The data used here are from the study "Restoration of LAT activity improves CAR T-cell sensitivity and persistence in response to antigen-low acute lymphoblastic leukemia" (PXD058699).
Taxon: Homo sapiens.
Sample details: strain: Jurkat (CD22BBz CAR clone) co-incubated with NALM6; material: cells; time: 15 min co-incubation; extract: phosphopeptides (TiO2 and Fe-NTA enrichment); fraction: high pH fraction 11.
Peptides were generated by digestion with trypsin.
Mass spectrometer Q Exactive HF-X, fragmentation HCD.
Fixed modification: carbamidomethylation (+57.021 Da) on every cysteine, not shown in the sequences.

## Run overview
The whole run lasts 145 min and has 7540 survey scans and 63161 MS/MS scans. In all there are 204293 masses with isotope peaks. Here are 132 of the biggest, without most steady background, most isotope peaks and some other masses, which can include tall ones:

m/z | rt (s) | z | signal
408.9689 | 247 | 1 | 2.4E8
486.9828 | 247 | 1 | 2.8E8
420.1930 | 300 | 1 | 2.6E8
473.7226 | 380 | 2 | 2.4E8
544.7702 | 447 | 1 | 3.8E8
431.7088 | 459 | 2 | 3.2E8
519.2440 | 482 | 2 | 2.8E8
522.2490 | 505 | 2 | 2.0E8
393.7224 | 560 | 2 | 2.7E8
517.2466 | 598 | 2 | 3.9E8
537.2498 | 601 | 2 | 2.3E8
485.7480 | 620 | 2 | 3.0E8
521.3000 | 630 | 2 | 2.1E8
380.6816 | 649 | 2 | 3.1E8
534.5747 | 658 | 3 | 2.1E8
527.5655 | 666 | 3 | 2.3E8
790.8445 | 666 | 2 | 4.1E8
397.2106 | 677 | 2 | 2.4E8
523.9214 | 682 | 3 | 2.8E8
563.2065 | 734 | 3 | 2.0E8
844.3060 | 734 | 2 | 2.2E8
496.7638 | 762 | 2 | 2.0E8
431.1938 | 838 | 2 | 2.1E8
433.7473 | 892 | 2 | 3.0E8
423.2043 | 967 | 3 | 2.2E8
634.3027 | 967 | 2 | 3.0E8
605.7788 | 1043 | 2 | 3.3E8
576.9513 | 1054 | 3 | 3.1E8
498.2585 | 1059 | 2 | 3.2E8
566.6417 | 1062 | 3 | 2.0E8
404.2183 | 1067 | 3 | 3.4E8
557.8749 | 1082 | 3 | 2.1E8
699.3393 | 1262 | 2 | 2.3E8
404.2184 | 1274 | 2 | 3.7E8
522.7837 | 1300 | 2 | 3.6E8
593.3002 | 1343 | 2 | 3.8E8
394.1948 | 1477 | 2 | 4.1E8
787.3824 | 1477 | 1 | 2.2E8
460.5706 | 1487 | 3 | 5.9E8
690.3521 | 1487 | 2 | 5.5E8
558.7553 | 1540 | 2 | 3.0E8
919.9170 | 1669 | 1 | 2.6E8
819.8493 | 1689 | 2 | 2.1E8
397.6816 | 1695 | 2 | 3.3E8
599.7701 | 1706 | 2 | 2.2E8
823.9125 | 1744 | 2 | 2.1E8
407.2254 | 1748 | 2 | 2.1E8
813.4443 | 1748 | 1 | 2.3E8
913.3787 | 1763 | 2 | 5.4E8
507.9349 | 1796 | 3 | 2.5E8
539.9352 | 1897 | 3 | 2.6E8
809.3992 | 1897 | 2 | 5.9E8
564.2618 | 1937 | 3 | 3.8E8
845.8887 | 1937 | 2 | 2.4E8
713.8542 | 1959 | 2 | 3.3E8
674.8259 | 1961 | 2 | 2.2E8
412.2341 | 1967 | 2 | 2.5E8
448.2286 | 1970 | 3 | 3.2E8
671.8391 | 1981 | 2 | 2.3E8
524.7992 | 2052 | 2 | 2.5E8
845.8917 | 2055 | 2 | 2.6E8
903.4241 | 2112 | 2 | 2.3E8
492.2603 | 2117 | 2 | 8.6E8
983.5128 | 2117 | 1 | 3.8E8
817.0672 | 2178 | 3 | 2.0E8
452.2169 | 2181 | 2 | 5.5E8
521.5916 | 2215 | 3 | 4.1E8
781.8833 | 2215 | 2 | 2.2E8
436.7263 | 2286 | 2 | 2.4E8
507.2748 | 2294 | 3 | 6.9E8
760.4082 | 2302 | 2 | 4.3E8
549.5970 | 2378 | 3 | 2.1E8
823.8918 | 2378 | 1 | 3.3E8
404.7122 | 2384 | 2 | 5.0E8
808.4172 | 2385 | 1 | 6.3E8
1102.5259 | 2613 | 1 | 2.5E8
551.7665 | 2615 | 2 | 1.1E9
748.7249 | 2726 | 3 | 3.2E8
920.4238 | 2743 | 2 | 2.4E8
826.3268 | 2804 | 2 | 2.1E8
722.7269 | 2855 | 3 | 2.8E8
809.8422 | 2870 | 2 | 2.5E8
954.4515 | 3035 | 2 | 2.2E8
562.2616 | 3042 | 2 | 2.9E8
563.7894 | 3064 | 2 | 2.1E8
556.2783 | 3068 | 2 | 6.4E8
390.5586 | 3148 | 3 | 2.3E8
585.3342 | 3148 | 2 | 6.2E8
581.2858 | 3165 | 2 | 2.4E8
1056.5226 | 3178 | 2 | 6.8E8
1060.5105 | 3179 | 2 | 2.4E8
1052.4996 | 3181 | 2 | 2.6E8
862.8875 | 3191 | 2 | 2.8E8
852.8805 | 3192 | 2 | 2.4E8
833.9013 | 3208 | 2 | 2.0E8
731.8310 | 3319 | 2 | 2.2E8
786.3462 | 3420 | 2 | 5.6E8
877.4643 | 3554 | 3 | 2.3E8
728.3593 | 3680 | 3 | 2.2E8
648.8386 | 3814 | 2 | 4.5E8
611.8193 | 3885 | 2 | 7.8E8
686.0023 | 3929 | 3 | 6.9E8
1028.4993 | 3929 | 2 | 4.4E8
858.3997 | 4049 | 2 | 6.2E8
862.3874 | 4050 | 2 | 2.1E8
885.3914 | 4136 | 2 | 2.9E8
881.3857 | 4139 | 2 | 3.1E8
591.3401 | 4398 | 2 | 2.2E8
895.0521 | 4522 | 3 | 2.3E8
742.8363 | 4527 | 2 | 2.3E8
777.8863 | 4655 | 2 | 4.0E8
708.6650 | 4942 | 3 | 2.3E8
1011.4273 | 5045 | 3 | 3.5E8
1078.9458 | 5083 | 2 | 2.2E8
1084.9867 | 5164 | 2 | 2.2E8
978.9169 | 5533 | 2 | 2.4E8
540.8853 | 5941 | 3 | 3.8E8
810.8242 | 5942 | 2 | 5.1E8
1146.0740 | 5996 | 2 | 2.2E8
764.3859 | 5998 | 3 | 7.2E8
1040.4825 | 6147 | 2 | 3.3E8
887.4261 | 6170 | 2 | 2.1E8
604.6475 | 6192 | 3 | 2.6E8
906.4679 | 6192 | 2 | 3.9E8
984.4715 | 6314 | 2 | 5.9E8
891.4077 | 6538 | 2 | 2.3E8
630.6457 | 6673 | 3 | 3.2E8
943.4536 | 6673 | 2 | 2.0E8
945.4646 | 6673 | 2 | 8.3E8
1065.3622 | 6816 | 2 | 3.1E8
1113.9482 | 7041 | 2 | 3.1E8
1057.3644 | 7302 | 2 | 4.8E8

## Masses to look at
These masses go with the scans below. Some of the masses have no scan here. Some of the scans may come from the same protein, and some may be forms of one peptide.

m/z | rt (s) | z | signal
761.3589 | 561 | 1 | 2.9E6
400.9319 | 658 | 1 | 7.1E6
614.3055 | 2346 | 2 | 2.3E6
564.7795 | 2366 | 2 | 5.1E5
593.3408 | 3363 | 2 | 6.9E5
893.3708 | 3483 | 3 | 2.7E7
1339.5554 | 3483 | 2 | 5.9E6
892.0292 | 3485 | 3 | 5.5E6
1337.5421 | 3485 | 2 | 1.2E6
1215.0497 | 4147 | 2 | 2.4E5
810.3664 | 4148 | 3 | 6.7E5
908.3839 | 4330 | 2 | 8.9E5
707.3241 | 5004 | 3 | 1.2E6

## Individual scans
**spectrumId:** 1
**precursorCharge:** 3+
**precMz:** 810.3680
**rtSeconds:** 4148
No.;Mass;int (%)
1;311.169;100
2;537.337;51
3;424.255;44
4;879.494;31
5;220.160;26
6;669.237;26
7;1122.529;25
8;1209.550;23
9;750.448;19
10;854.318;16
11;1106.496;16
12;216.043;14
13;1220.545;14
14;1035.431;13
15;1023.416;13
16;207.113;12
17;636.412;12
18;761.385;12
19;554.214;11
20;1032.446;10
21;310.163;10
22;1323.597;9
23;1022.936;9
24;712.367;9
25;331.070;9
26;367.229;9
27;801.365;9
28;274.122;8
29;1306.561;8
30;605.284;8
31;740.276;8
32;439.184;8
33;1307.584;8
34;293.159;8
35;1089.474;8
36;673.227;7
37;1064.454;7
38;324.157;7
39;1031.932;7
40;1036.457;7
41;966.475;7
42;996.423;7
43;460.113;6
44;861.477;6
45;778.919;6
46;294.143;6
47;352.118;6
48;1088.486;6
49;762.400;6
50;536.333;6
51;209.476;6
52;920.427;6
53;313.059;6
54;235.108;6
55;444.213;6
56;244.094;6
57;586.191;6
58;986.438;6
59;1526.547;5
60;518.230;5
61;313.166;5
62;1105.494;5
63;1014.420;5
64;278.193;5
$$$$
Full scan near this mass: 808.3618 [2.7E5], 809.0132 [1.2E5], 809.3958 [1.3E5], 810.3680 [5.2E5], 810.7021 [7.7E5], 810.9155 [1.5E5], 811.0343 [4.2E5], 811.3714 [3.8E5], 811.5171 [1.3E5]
Marked peaks: {"y2": 311.169, "y3": 424.255, "y4": 537.337, "y5": 636.412, "y6": 750.448, "y7": 879.494, "y8": 1122.529, "y9": 1209.550, "y9++": 605.284, "y10": 1323.597, "y17++": 1031.932, "b2": 235.108, "b3": 367.229, "b8": 920.427, "b9++": 518.230, "b10": 1106.496, "b11": 1220.545, "b12": 1307.584, "y2-H2O": 293.159, "y2-NH3": 294.143, "y7-H2O": 861.477, "y8-NH3": 1105.494, "y10-NH3": 1306.561, "y17-H2O++": 1022.936, "y17-NH3++": 1023.416, "b10-H2O": 1088.486, "b10-NH3": 1089.474, "a2": 207.113, "int SK(+4.03)": 220.160, "int EN": 244.094, "int IC": 274.122, "int SY(+79.97)-H2O": 313.059, "int PPE": 324.157, "int SY(+79.97)": 331.070, "int PPED": 439.184, "int SY(+79.97)E": 460.113, "int PPEDD": 554.214, "int Y(+79.97)ENV": 586.191, "int PPEDDD": 669.237, "Imm-Y(ph)": 216.043}
ID: FSK(+4.03)PPEDDDANSY(+79.97)ENVLICK(+4.03)
Estimated confidence: 99%
Competing matches: none
Source protein: Linker for activation of T-cells family member 2 (LAT2, Q9GZY6)

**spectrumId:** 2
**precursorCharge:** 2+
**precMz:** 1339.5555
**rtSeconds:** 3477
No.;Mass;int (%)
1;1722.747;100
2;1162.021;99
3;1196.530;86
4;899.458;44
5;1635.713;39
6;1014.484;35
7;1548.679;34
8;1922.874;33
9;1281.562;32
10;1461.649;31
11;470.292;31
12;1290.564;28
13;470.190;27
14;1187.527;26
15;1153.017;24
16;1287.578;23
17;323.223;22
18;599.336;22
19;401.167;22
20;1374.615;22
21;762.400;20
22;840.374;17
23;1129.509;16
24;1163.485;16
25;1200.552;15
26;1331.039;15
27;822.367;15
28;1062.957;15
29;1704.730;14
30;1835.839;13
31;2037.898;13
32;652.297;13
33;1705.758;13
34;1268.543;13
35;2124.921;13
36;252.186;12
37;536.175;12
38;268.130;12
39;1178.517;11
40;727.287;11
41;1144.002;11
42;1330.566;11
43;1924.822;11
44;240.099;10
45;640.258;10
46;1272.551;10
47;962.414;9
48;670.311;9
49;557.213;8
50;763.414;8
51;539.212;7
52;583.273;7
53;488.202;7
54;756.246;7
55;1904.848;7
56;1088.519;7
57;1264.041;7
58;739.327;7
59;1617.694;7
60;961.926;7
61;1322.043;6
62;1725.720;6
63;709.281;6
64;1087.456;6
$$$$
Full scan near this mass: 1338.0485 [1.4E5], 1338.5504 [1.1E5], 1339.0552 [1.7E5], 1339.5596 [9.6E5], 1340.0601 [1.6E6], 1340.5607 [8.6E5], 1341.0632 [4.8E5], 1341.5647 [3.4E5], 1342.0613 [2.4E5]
Marked peaks: {"y2": 252.186, "y3": 323.223, "y4": 470.292, "y5": 599.336, "y6": 762.400, "y7": 899.458, "y8": 1014.484, "y9": 1129.509, "y10": 1200.552, "y11": 1287.578, "y12": 1374.615, "y13": 1461.649, "y14": 1548.679, "y15": 1635.713, "y16": 1722.747, "y17": 1835.839, "y18": 1922.874, "y18++": 961.926, "y19": 2037.898, "y20": 2124.921, "y20++": 1062.957, "y22++": 1162.021, "b7": 756.246, "y15-H2O": 1617.694, "y16-H2O": 1704.730, "y18-H2O": 1904.848, "y22-H2O++": 1153.017, "y23-H3PO4++": 1196.530, "b5-H2O": 536.175, "prec-H3PO4++": 1290.564, "prec-NH3++": 1331.039, "int PTSD": 401.167, "int PTSDS": 488.202}
ID: STS(+79.97)PTSDSISSSSSSADDHYEFATK(+4.03)
Estimated confidence: 95%
Competing matches: none
Source protein: Forkhead box protein N3 (FOXN3, O00409)

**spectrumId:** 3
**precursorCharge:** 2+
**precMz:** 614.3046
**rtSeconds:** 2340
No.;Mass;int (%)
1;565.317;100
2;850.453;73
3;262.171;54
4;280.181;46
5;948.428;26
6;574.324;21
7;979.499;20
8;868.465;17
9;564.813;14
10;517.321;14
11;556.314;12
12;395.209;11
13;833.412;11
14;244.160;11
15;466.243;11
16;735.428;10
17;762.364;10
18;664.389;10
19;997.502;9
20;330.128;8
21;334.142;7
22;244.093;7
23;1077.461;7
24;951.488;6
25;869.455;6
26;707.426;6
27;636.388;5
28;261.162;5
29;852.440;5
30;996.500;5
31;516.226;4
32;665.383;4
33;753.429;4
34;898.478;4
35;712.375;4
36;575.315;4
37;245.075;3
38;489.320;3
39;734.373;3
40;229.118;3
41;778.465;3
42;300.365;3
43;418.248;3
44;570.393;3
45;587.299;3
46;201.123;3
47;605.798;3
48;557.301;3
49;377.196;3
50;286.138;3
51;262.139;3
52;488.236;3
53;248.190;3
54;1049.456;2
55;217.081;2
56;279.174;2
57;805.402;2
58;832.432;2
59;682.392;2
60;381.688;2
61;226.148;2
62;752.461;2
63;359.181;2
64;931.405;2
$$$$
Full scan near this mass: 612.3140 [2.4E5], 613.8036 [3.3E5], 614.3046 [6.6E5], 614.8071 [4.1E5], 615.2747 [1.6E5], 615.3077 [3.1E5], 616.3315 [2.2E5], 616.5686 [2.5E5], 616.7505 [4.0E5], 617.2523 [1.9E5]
Marked peaks: {"y2": 280.181, "y3": 395.209, "y4": 466.243, "y6": 712.375, "y8": 898.478, "b2": 330.128, "b4": 516.226, "b6": 762.364, "b6++": 381.688, "b7": 833.412, "b8": 948.428, "b9": 1077.461, "y2-H2O": 262.171, "y3-H2O": 377.196, "b4-H3PO4": 418.248, "b5-H3PO4": 517.321, "b6-H3PO4": 664.389, "b7-H3PO4": 735.428, "b8-H3PO4": 850.453, "b8-NH3": 931.405, "b9-H3PO4": 979.499, "a4": 488.236, "a6": 734.373, "a7": 805.402, "prec-H3PO4++": 565.317, "prec-NH3++": 605.798, "int DE-CO": 217.081, "int DE": 245.075, "int FAD": 334.142}
ID: R(+6.02)S(+79.97)SVVFADEK(+4.03)
Estimated confidence: 95%
Competing matches: none
Source protein: Dedicator of cytokinesis protein 2 (DOCK2, Q92608)

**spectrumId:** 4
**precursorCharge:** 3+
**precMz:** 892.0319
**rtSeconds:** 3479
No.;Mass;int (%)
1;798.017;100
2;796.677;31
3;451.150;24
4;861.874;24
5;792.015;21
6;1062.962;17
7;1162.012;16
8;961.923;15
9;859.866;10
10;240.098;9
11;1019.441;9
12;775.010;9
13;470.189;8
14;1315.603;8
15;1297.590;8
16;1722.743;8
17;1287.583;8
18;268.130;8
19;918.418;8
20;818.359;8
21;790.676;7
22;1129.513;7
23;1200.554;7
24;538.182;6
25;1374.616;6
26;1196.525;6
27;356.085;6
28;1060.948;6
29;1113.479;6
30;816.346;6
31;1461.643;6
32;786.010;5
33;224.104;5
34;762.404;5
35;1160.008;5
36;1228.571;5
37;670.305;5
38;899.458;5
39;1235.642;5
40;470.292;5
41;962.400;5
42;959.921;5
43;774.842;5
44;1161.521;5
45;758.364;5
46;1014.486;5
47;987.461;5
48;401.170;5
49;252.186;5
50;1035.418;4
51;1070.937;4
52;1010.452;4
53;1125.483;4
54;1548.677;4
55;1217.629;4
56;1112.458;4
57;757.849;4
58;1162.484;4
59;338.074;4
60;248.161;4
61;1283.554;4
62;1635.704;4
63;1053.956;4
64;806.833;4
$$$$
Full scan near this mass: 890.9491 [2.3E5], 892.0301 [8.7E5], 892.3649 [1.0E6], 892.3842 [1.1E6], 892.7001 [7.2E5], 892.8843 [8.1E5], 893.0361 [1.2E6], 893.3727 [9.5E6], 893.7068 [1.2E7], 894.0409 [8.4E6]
Marked peaks: {"y2": 248.161, "y6": 758.364, "y8": 1010.452, "y9": 1125.483, "y10": 1196.525, "y11": 1283.554, "y15++": 816.346, "y16++": 859.866, "y18++": 959.921, "y20++": 1060.948, "y22++": 1160.008, "b3": 356.085, "b3-H2O": 338.074}
ID: STS(+79.97)PTSDSISSSSSSADDHYEFATK
Estimated confidence: 45%
Competing matches: S(+79.97)TSPTSDSISSSSSSADDHYEFATK, probability 40%; ST(+79.97)SPTSDSISSSSSSADDHYEFATK, probability 5%
Source protein: Forkhead box protein N3 (FOXN3, O00409)

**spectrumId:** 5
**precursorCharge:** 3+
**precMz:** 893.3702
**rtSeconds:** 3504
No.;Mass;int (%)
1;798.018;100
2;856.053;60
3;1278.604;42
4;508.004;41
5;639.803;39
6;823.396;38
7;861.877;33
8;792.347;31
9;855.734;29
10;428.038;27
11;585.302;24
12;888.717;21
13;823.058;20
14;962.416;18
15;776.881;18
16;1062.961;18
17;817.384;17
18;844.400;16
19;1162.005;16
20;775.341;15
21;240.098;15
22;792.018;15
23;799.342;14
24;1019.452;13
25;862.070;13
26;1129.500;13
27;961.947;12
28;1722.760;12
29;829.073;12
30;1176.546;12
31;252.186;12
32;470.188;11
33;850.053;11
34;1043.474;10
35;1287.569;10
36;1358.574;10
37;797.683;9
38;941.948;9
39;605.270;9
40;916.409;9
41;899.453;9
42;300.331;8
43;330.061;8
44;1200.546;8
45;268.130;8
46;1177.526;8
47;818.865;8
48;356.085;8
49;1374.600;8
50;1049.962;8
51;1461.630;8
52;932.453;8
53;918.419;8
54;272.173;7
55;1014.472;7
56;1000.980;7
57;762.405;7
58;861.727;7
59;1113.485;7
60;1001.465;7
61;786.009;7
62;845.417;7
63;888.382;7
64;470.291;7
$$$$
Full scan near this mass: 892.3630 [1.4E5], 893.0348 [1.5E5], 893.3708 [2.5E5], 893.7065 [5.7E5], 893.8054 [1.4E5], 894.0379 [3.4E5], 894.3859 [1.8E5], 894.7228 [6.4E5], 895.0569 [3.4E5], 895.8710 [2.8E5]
Marked peaks: {"y2": 252.186, "y4": 470.291, "y6": 762.405, "y7": 899.453, "y8": 1014.472, "y9": 1129.500, "y10": 1200.546, "y11": 1287.569, "y12": 1374.600, "y13": 1461.630, "y16": 1722.760, "y16++": 861.877, "y17++": 918.419, "y18++": 961.947, "y19++": 1019.452, "y20++": 1062.961, "y21++": 1113.485, "y22++": 1162.005, "b3": 356.085}
ID: S(+79.97)TSPTSDSISSSSSSADDHYEFATK(+4.03)
Estimated confidence: 45%
Competing matches: STS(+79.97)PTSDSISSSSSSADDHYEFATK(+4.03), probability 40%; ST(+79.97)SPTSDSISSSSSSADDHYEFATK(+4.03), probability 10%
Source protein: Forkhead box protein N3 (FOXN3, O00409)

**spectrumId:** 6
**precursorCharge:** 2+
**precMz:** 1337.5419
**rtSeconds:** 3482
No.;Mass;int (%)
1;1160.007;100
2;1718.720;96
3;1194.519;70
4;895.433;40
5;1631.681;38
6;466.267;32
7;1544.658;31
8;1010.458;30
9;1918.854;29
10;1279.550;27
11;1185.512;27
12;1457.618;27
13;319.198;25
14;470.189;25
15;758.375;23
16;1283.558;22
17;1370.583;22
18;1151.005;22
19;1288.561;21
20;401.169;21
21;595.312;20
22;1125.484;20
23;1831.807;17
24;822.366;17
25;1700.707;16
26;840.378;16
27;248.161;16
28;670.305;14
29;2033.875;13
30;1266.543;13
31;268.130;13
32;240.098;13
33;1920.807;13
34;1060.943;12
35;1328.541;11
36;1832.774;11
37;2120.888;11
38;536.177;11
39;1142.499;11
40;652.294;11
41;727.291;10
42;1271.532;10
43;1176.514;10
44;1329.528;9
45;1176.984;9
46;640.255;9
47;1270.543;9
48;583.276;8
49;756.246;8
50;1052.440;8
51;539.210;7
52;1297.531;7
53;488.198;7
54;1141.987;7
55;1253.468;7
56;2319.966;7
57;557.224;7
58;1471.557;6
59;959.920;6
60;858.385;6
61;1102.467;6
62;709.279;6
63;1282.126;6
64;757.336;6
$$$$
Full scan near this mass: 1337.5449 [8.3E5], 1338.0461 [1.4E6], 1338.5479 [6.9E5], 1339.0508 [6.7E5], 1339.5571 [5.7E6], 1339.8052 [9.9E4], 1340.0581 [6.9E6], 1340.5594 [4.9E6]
Compared with scan 2, the neutral mass is about 4.03 Da lighter. The peaks in common include scan 2's b7. Moved by the same mass: scan 2's y2 to 248.161, y3 to 319.198, y4 to 466.267, y5 to 595.312, y6 to 758.375.
Marked peaks: {"y2": 248.161, "y3": 319.198, "y4": 466.267, "y5": 595.312, "y6": 758.375, "y7": 895.433, "y8": 1010.458, "y9": 1125.484, "y11": 1283.558, "y12": 1370.583, "y13": 1457.618, "y14": 1544.658, "y15": 1631.681, "y16": 1718.720, "y17": 1831.807, "y18": 1918.854, "y18++": 959.920, "y19": 2033.875, "y20": 2120.888, "y20++": 1060.943, "y22++": 1160.007, "b7": 756.246, "y11-NH3": 1266.543, "y16-H2O": 1700.707, "y20-NH3++": 1052.440, "y21-H2O++": 1102.467, "y22-H2O++": 1151.005, "y23-H3PO4++": 1194.519, "b5-H2O": 536.177, "b9-H3PO4": 858.385, "prec-H3PO4++": 1288.561, "prec-H2O++": 1328.541, "int PTSD": 401.169, "int PTSDS": 488.198}
ID: STS(+79.97)PTSDSISSSSSSADDHYEFATK
Estimated confidence: 80%
Competing matches: STSPT(+79.97)SDSISSSSSSADDHYEFATK, probability 15%
Source protein: Forkhead box protein N3 (FOXN3, O00409)

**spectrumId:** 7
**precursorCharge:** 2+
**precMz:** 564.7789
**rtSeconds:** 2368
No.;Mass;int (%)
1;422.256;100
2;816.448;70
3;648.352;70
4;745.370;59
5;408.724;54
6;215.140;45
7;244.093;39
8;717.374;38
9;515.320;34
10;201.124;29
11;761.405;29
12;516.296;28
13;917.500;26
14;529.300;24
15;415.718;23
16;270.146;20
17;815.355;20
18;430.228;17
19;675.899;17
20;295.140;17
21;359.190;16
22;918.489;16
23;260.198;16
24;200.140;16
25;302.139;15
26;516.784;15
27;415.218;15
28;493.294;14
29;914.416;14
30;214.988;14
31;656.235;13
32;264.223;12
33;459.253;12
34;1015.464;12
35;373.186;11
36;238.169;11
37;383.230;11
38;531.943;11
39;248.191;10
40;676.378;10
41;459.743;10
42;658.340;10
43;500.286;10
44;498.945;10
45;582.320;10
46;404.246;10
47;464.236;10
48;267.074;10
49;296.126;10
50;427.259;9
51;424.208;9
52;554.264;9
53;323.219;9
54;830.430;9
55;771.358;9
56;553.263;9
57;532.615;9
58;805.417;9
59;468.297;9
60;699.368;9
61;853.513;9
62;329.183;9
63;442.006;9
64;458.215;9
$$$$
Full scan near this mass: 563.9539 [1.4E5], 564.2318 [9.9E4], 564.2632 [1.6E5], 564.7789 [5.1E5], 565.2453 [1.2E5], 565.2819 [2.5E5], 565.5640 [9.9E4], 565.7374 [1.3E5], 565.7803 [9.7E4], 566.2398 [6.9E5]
Marked peaks: {"y2": 238.169, "y4": 422.256, "y6": 648.352, "y7": 815.355, "y8": 914.416, "y9": 1015.464, "b2": 215.140, "y4-H2O": 404.246, "y7-H3PO4": 717.374, "y7-H3PO4++": 359.190, "y8-H3PO4": 816.448, "y8-H3PO4++": 408.724, "y9-H3PO4": 917.500, "y9-H3PO4++": 459.253, "b4-H3PO4": 383.230, "int TV": 201.124, "int VS(+79.97)": 267.074}
ID: LTVS(+79.97)PEPSSK(+4.03)
Estimated confidence: 99%
Competing matches: none
Source protein: Protein naked cuticle homolog 2 (NKD2, Q969F2)

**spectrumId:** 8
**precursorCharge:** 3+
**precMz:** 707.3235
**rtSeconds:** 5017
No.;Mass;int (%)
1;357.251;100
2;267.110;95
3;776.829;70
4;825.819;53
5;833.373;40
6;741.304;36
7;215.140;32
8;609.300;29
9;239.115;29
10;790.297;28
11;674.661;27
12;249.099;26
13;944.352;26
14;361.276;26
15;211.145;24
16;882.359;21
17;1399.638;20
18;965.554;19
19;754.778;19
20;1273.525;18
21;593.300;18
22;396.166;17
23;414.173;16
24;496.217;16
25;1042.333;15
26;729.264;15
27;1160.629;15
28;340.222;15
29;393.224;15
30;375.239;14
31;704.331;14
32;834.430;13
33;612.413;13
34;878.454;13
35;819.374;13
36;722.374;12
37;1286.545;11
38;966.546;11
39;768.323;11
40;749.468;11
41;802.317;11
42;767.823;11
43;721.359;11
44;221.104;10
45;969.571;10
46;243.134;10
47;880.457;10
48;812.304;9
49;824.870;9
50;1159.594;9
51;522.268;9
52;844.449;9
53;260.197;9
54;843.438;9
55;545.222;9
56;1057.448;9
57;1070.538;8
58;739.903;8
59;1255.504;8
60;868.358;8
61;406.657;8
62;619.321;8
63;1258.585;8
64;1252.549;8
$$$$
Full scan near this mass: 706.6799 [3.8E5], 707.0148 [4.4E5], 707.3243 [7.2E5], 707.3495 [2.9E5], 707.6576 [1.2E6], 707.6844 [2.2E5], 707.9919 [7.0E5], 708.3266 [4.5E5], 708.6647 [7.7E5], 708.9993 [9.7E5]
Marked peaks: {"y2": 260.197, "y3": 357.251, "y6": 612.413, "y7": 749.468, "y7++": 375.239, "y9": 965.554, "b2": 267.110, "b3": 414.173, "b4": 545.222, "b8": 1042.333, "b12++": 754.778, "b13++": 790.297, "b14++": 825.819, "b15++": 882.359, "y3-NH3": 340.222, "y16-H3PO4++": 878.454, "b2-H2O": 249.099, "b3-H2O": 396.166, "b6-H3PO4": 729.264, "b8-H3PO4": 944.352, "b9-H3PO4": 1057.448, "b11-H3PO4": 1273.525, "b13-H3PO4++": 741.304, "b14-H3PO4++": 776.829, "b15-H3PO4++": 833.373, "a2": 239.115, "prec-H3PO4+++": 674.661, "int IP": 211.145, "int HAAI": 393.224}
ID: HEFMS(+79.97)DTNLSEHAAIPLK
Estimated confidence: 80%
Competing matches: HEFMSDT(+79.97)NLSEHAAIPLK, probability 20%
Source protein: Dedicator of cytokinesis protein 2 (DOCK2, Q92608)

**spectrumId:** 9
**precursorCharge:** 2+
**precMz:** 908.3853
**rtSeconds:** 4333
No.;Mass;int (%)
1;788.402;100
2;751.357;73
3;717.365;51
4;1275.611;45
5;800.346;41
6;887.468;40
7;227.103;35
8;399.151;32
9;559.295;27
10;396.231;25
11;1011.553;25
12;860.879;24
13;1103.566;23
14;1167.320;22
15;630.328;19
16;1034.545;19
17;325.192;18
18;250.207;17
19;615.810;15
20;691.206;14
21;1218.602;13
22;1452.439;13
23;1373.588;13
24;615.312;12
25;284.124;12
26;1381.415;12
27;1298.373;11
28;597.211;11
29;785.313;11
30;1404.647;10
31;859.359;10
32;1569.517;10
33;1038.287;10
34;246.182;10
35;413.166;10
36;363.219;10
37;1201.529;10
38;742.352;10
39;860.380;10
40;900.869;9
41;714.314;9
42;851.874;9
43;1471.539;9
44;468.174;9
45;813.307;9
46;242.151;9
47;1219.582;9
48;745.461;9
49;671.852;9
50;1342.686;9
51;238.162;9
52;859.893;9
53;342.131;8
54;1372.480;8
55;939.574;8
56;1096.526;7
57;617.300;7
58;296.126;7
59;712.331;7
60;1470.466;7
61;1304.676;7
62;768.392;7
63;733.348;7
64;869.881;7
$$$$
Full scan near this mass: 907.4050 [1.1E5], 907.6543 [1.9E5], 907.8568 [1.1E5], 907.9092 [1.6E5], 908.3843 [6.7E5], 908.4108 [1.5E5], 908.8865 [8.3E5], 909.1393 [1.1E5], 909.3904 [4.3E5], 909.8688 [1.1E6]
Marked peaks: {"y2": 238.162, "y3": 325.192, "y4": 396.231, "y5": 559.295, "y6": 630.328, "y7": 717.365, "y8": 788.402, "y9": 887.468, "y10": 1034.545, "y11": 1201.529, "y13": 1373.588, "y15++": 800.346, "y11-H3PO4": 1103.566, "y12-H3PO4": 1218.602, "y13-H3PO4": 1275.611, "y14-H3PO4": 1404.647, "y15-H3PO4++": 751.357, "b3-H2O": 296.126, "b6-H2O": 597.211, "int PE": 227.103, "int PEG": 284.124, "int PEGD": 399.151}
ID: ESPEGDS(+79.97)FVASAYASGR(+6.02)
Estimated confidence: 99%
Competing matches: none
Source protein: Protein naked cuticle homolog 2 (NKD2, Q969F2)

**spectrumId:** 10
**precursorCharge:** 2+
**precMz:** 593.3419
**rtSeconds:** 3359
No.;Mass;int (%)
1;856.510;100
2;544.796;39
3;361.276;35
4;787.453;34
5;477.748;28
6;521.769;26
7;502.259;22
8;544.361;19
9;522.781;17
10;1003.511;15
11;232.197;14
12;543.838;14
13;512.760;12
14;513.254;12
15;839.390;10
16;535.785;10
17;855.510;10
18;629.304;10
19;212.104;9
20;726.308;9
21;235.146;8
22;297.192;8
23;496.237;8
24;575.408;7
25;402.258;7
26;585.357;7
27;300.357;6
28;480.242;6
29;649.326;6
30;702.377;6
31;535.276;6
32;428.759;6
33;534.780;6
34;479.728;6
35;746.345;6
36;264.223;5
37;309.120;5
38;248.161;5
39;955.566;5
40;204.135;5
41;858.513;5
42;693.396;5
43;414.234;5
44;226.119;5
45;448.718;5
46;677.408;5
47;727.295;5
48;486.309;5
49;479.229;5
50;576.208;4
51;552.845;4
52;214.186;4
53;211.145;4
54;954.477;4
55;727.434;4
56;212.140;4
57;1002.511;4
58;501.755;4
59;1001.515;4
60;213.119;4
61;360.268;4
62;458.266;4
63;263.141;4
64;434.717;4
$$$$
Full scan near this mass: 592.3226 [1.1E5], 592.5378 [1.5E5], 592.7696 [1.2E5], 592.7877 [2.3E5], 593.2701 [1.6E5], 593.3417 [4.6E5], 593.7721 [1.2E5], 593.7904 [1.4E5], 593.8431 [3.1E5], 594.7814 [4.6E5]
Marked peaks: {"y2": 264.223, "y3": 361.276, "y5": 575.408, "y8++": 477.748, "b2": 232.197, "y8-H3PO4": 856.510, "y8-H3PO4++": 428.759, "b2-H2O": 214.186, "b7-H3PO4": 727.434}
ID: K(+4.03)VPS(+79.97)DTLPLK(+4.03)
Estimated confidence: 95%
Competing matches: none
Source protein: Forkhead box protein N3 (FOXN3, O00409)

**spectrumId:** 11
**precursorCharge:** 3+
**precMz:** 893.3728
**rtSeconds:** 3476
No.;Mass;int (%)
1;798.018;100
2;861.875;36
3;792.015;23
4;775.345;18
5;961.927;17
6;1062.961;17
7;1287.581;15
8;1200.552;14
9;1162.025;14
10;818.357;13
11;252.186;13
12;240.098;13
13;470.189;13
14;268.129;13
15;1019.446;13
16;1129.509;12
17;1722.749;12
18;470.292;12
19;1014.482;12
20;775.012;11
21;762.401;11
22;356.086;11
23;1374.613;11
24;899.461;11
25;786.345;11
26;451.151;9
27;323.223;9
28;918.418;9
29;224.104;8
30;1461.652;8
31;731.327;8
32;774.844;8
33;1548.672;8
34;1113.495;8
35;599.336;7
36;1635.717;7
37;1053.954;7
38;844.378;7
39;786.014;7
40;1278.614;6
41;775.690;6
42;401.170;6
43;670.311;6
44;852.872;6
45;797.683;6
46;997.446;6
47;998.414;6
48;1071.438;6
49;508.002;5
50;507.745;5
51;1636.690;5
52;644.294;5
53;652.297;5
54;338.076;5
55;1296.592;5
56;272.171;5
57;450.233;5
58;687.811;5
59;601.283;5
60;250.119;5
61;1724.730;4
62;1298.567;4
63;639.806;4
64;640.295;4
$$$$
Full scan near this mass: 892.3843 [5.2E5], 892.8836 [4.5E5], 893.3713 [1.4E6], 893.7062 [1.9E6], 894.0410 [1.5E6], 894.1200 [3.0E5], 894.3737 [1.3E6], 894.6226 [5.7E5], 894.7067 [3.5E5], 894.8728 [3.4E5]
The same neutral mass as scan 2, in a different charge state and at about the same time. Recurring here: that scan's y12, y13, y14, y15, y16, y18++, y20++ and y22++.
Marked peaks: {"y2": 252.186, "y3": 323.223, "y4": 470.292, "y5": 599.336, "y6": 762.401, "y7": 899.461, "y7++": 450.233, "y8": 1014.482, "y8++": 507.745, "y9": 1129.509, "y10": 1200.552, "y11": 1287.581, "y11++": 644.294, "y12": 1374.613, "y12++": 687.811, "y13": 1461.652, "y13++": 731.327, "y14": 1548.672, "y14++": 774.844, "y15": 1635.717, "y15++": 818.357, "y16": 1722.749, "y16++": 861.875, "y17++": 918.418, "y18++": 961.927, "y19++": 1019.446, "y20++": 1062.961, "y21++": 1113.495, "y22++": 1162.025, "y22+++": 775.012, "b3": 356.086, "y16-H2O++": 852.872, "y20-H2O++": 1053.954, "b3-H2O": 338.076, "int PTSD": 401.170, "int PTSDSI": 601.283, "y22+++ iso1": 775.345}
ID: STS(+79.97)PTSDSISSSSSSADDHYEFATK(+4.03)
Estimated confidence: 65%
Competing matches: S(+79.97)TSPTSDSISSSSSSADDHYEFATK(+4.03), probability 20%; ST(+79.97)SPTSDSISSSSSSADDHYEFATK(+4.03), probability 10%
Source protein: Forkhead box protein N3 (FOXN3, O00409)

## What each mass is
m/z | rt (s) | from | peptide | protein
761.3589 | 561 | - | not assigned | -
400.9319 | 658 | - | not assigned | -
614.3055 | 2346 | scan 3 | R(+6.02)S(+79.97)SVVFADEK(+4.03) | DOCK2
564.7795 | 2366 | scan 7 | LTVS(+79.97)PEPSSK(+4.03) | NKD2
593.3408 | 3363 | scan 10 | K(+4.03)VPS(+79.97)DTLPLK(+4.03) | FOXN3
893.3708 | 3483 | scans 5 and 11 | STS(+79.97)PTSDSISSSSSSADDHYEFATK(+4.03) (site uncertain) | FOXN3
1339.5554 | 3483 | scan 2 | STS(+79.97)PTSDSISSSSSSADDHYEFATK(+4.03) | FOXN3
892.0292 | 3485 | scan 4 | STS(+79.97)PTSDSISSSSSSADDHYEFATK (site uncertain) | FOXN3
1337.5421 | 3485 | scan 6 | STS(+79.97)PTSDSISSSSSSADDHYEFATK (site uncertain) | FOXN3
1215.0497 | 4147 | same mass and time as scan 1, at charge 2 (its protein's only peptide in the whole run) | FSK(+4.03)PPEDDDANSY(+79.97)ENVLICK(+4.03) | LAT2 (rests on one peptide)
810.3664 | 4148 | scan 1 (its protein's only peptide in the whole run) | FSK(+4.03)PPEDDDANSY(+79.97)ENVLICK(+4.03) | LAT2 (rests on one peptide)
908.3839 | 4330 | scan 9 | ESPEGDS(+79.97)FVASAYASGR(+6.02) | NKD2
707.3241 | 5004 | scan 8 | HEFMS(+79.97)DTNLSEHAAIPLK (site uncertain) | DOCK2

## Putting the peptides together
- Scans 2, 4, 5, 6, 10 and 11: 2 peptides of Forkhead box protein N3 (FOXN3, O00409). These scans cover residues 347-371 and 429-438 of its 490 residues.
- Scans 3 and 8: 2 peptides of Dedicator of cytokinesis protein 2 (DOCK2, Q92608). These scans cover residues 1704-1713 and 1727-1744 of its 1830 residues.
- Scans 7 and 9: 2 peptides of Protein naked cuticle homolog 2 (NKD2, Q969F2). These scans cover residues 17-33 and 173-182 of its 451 residues.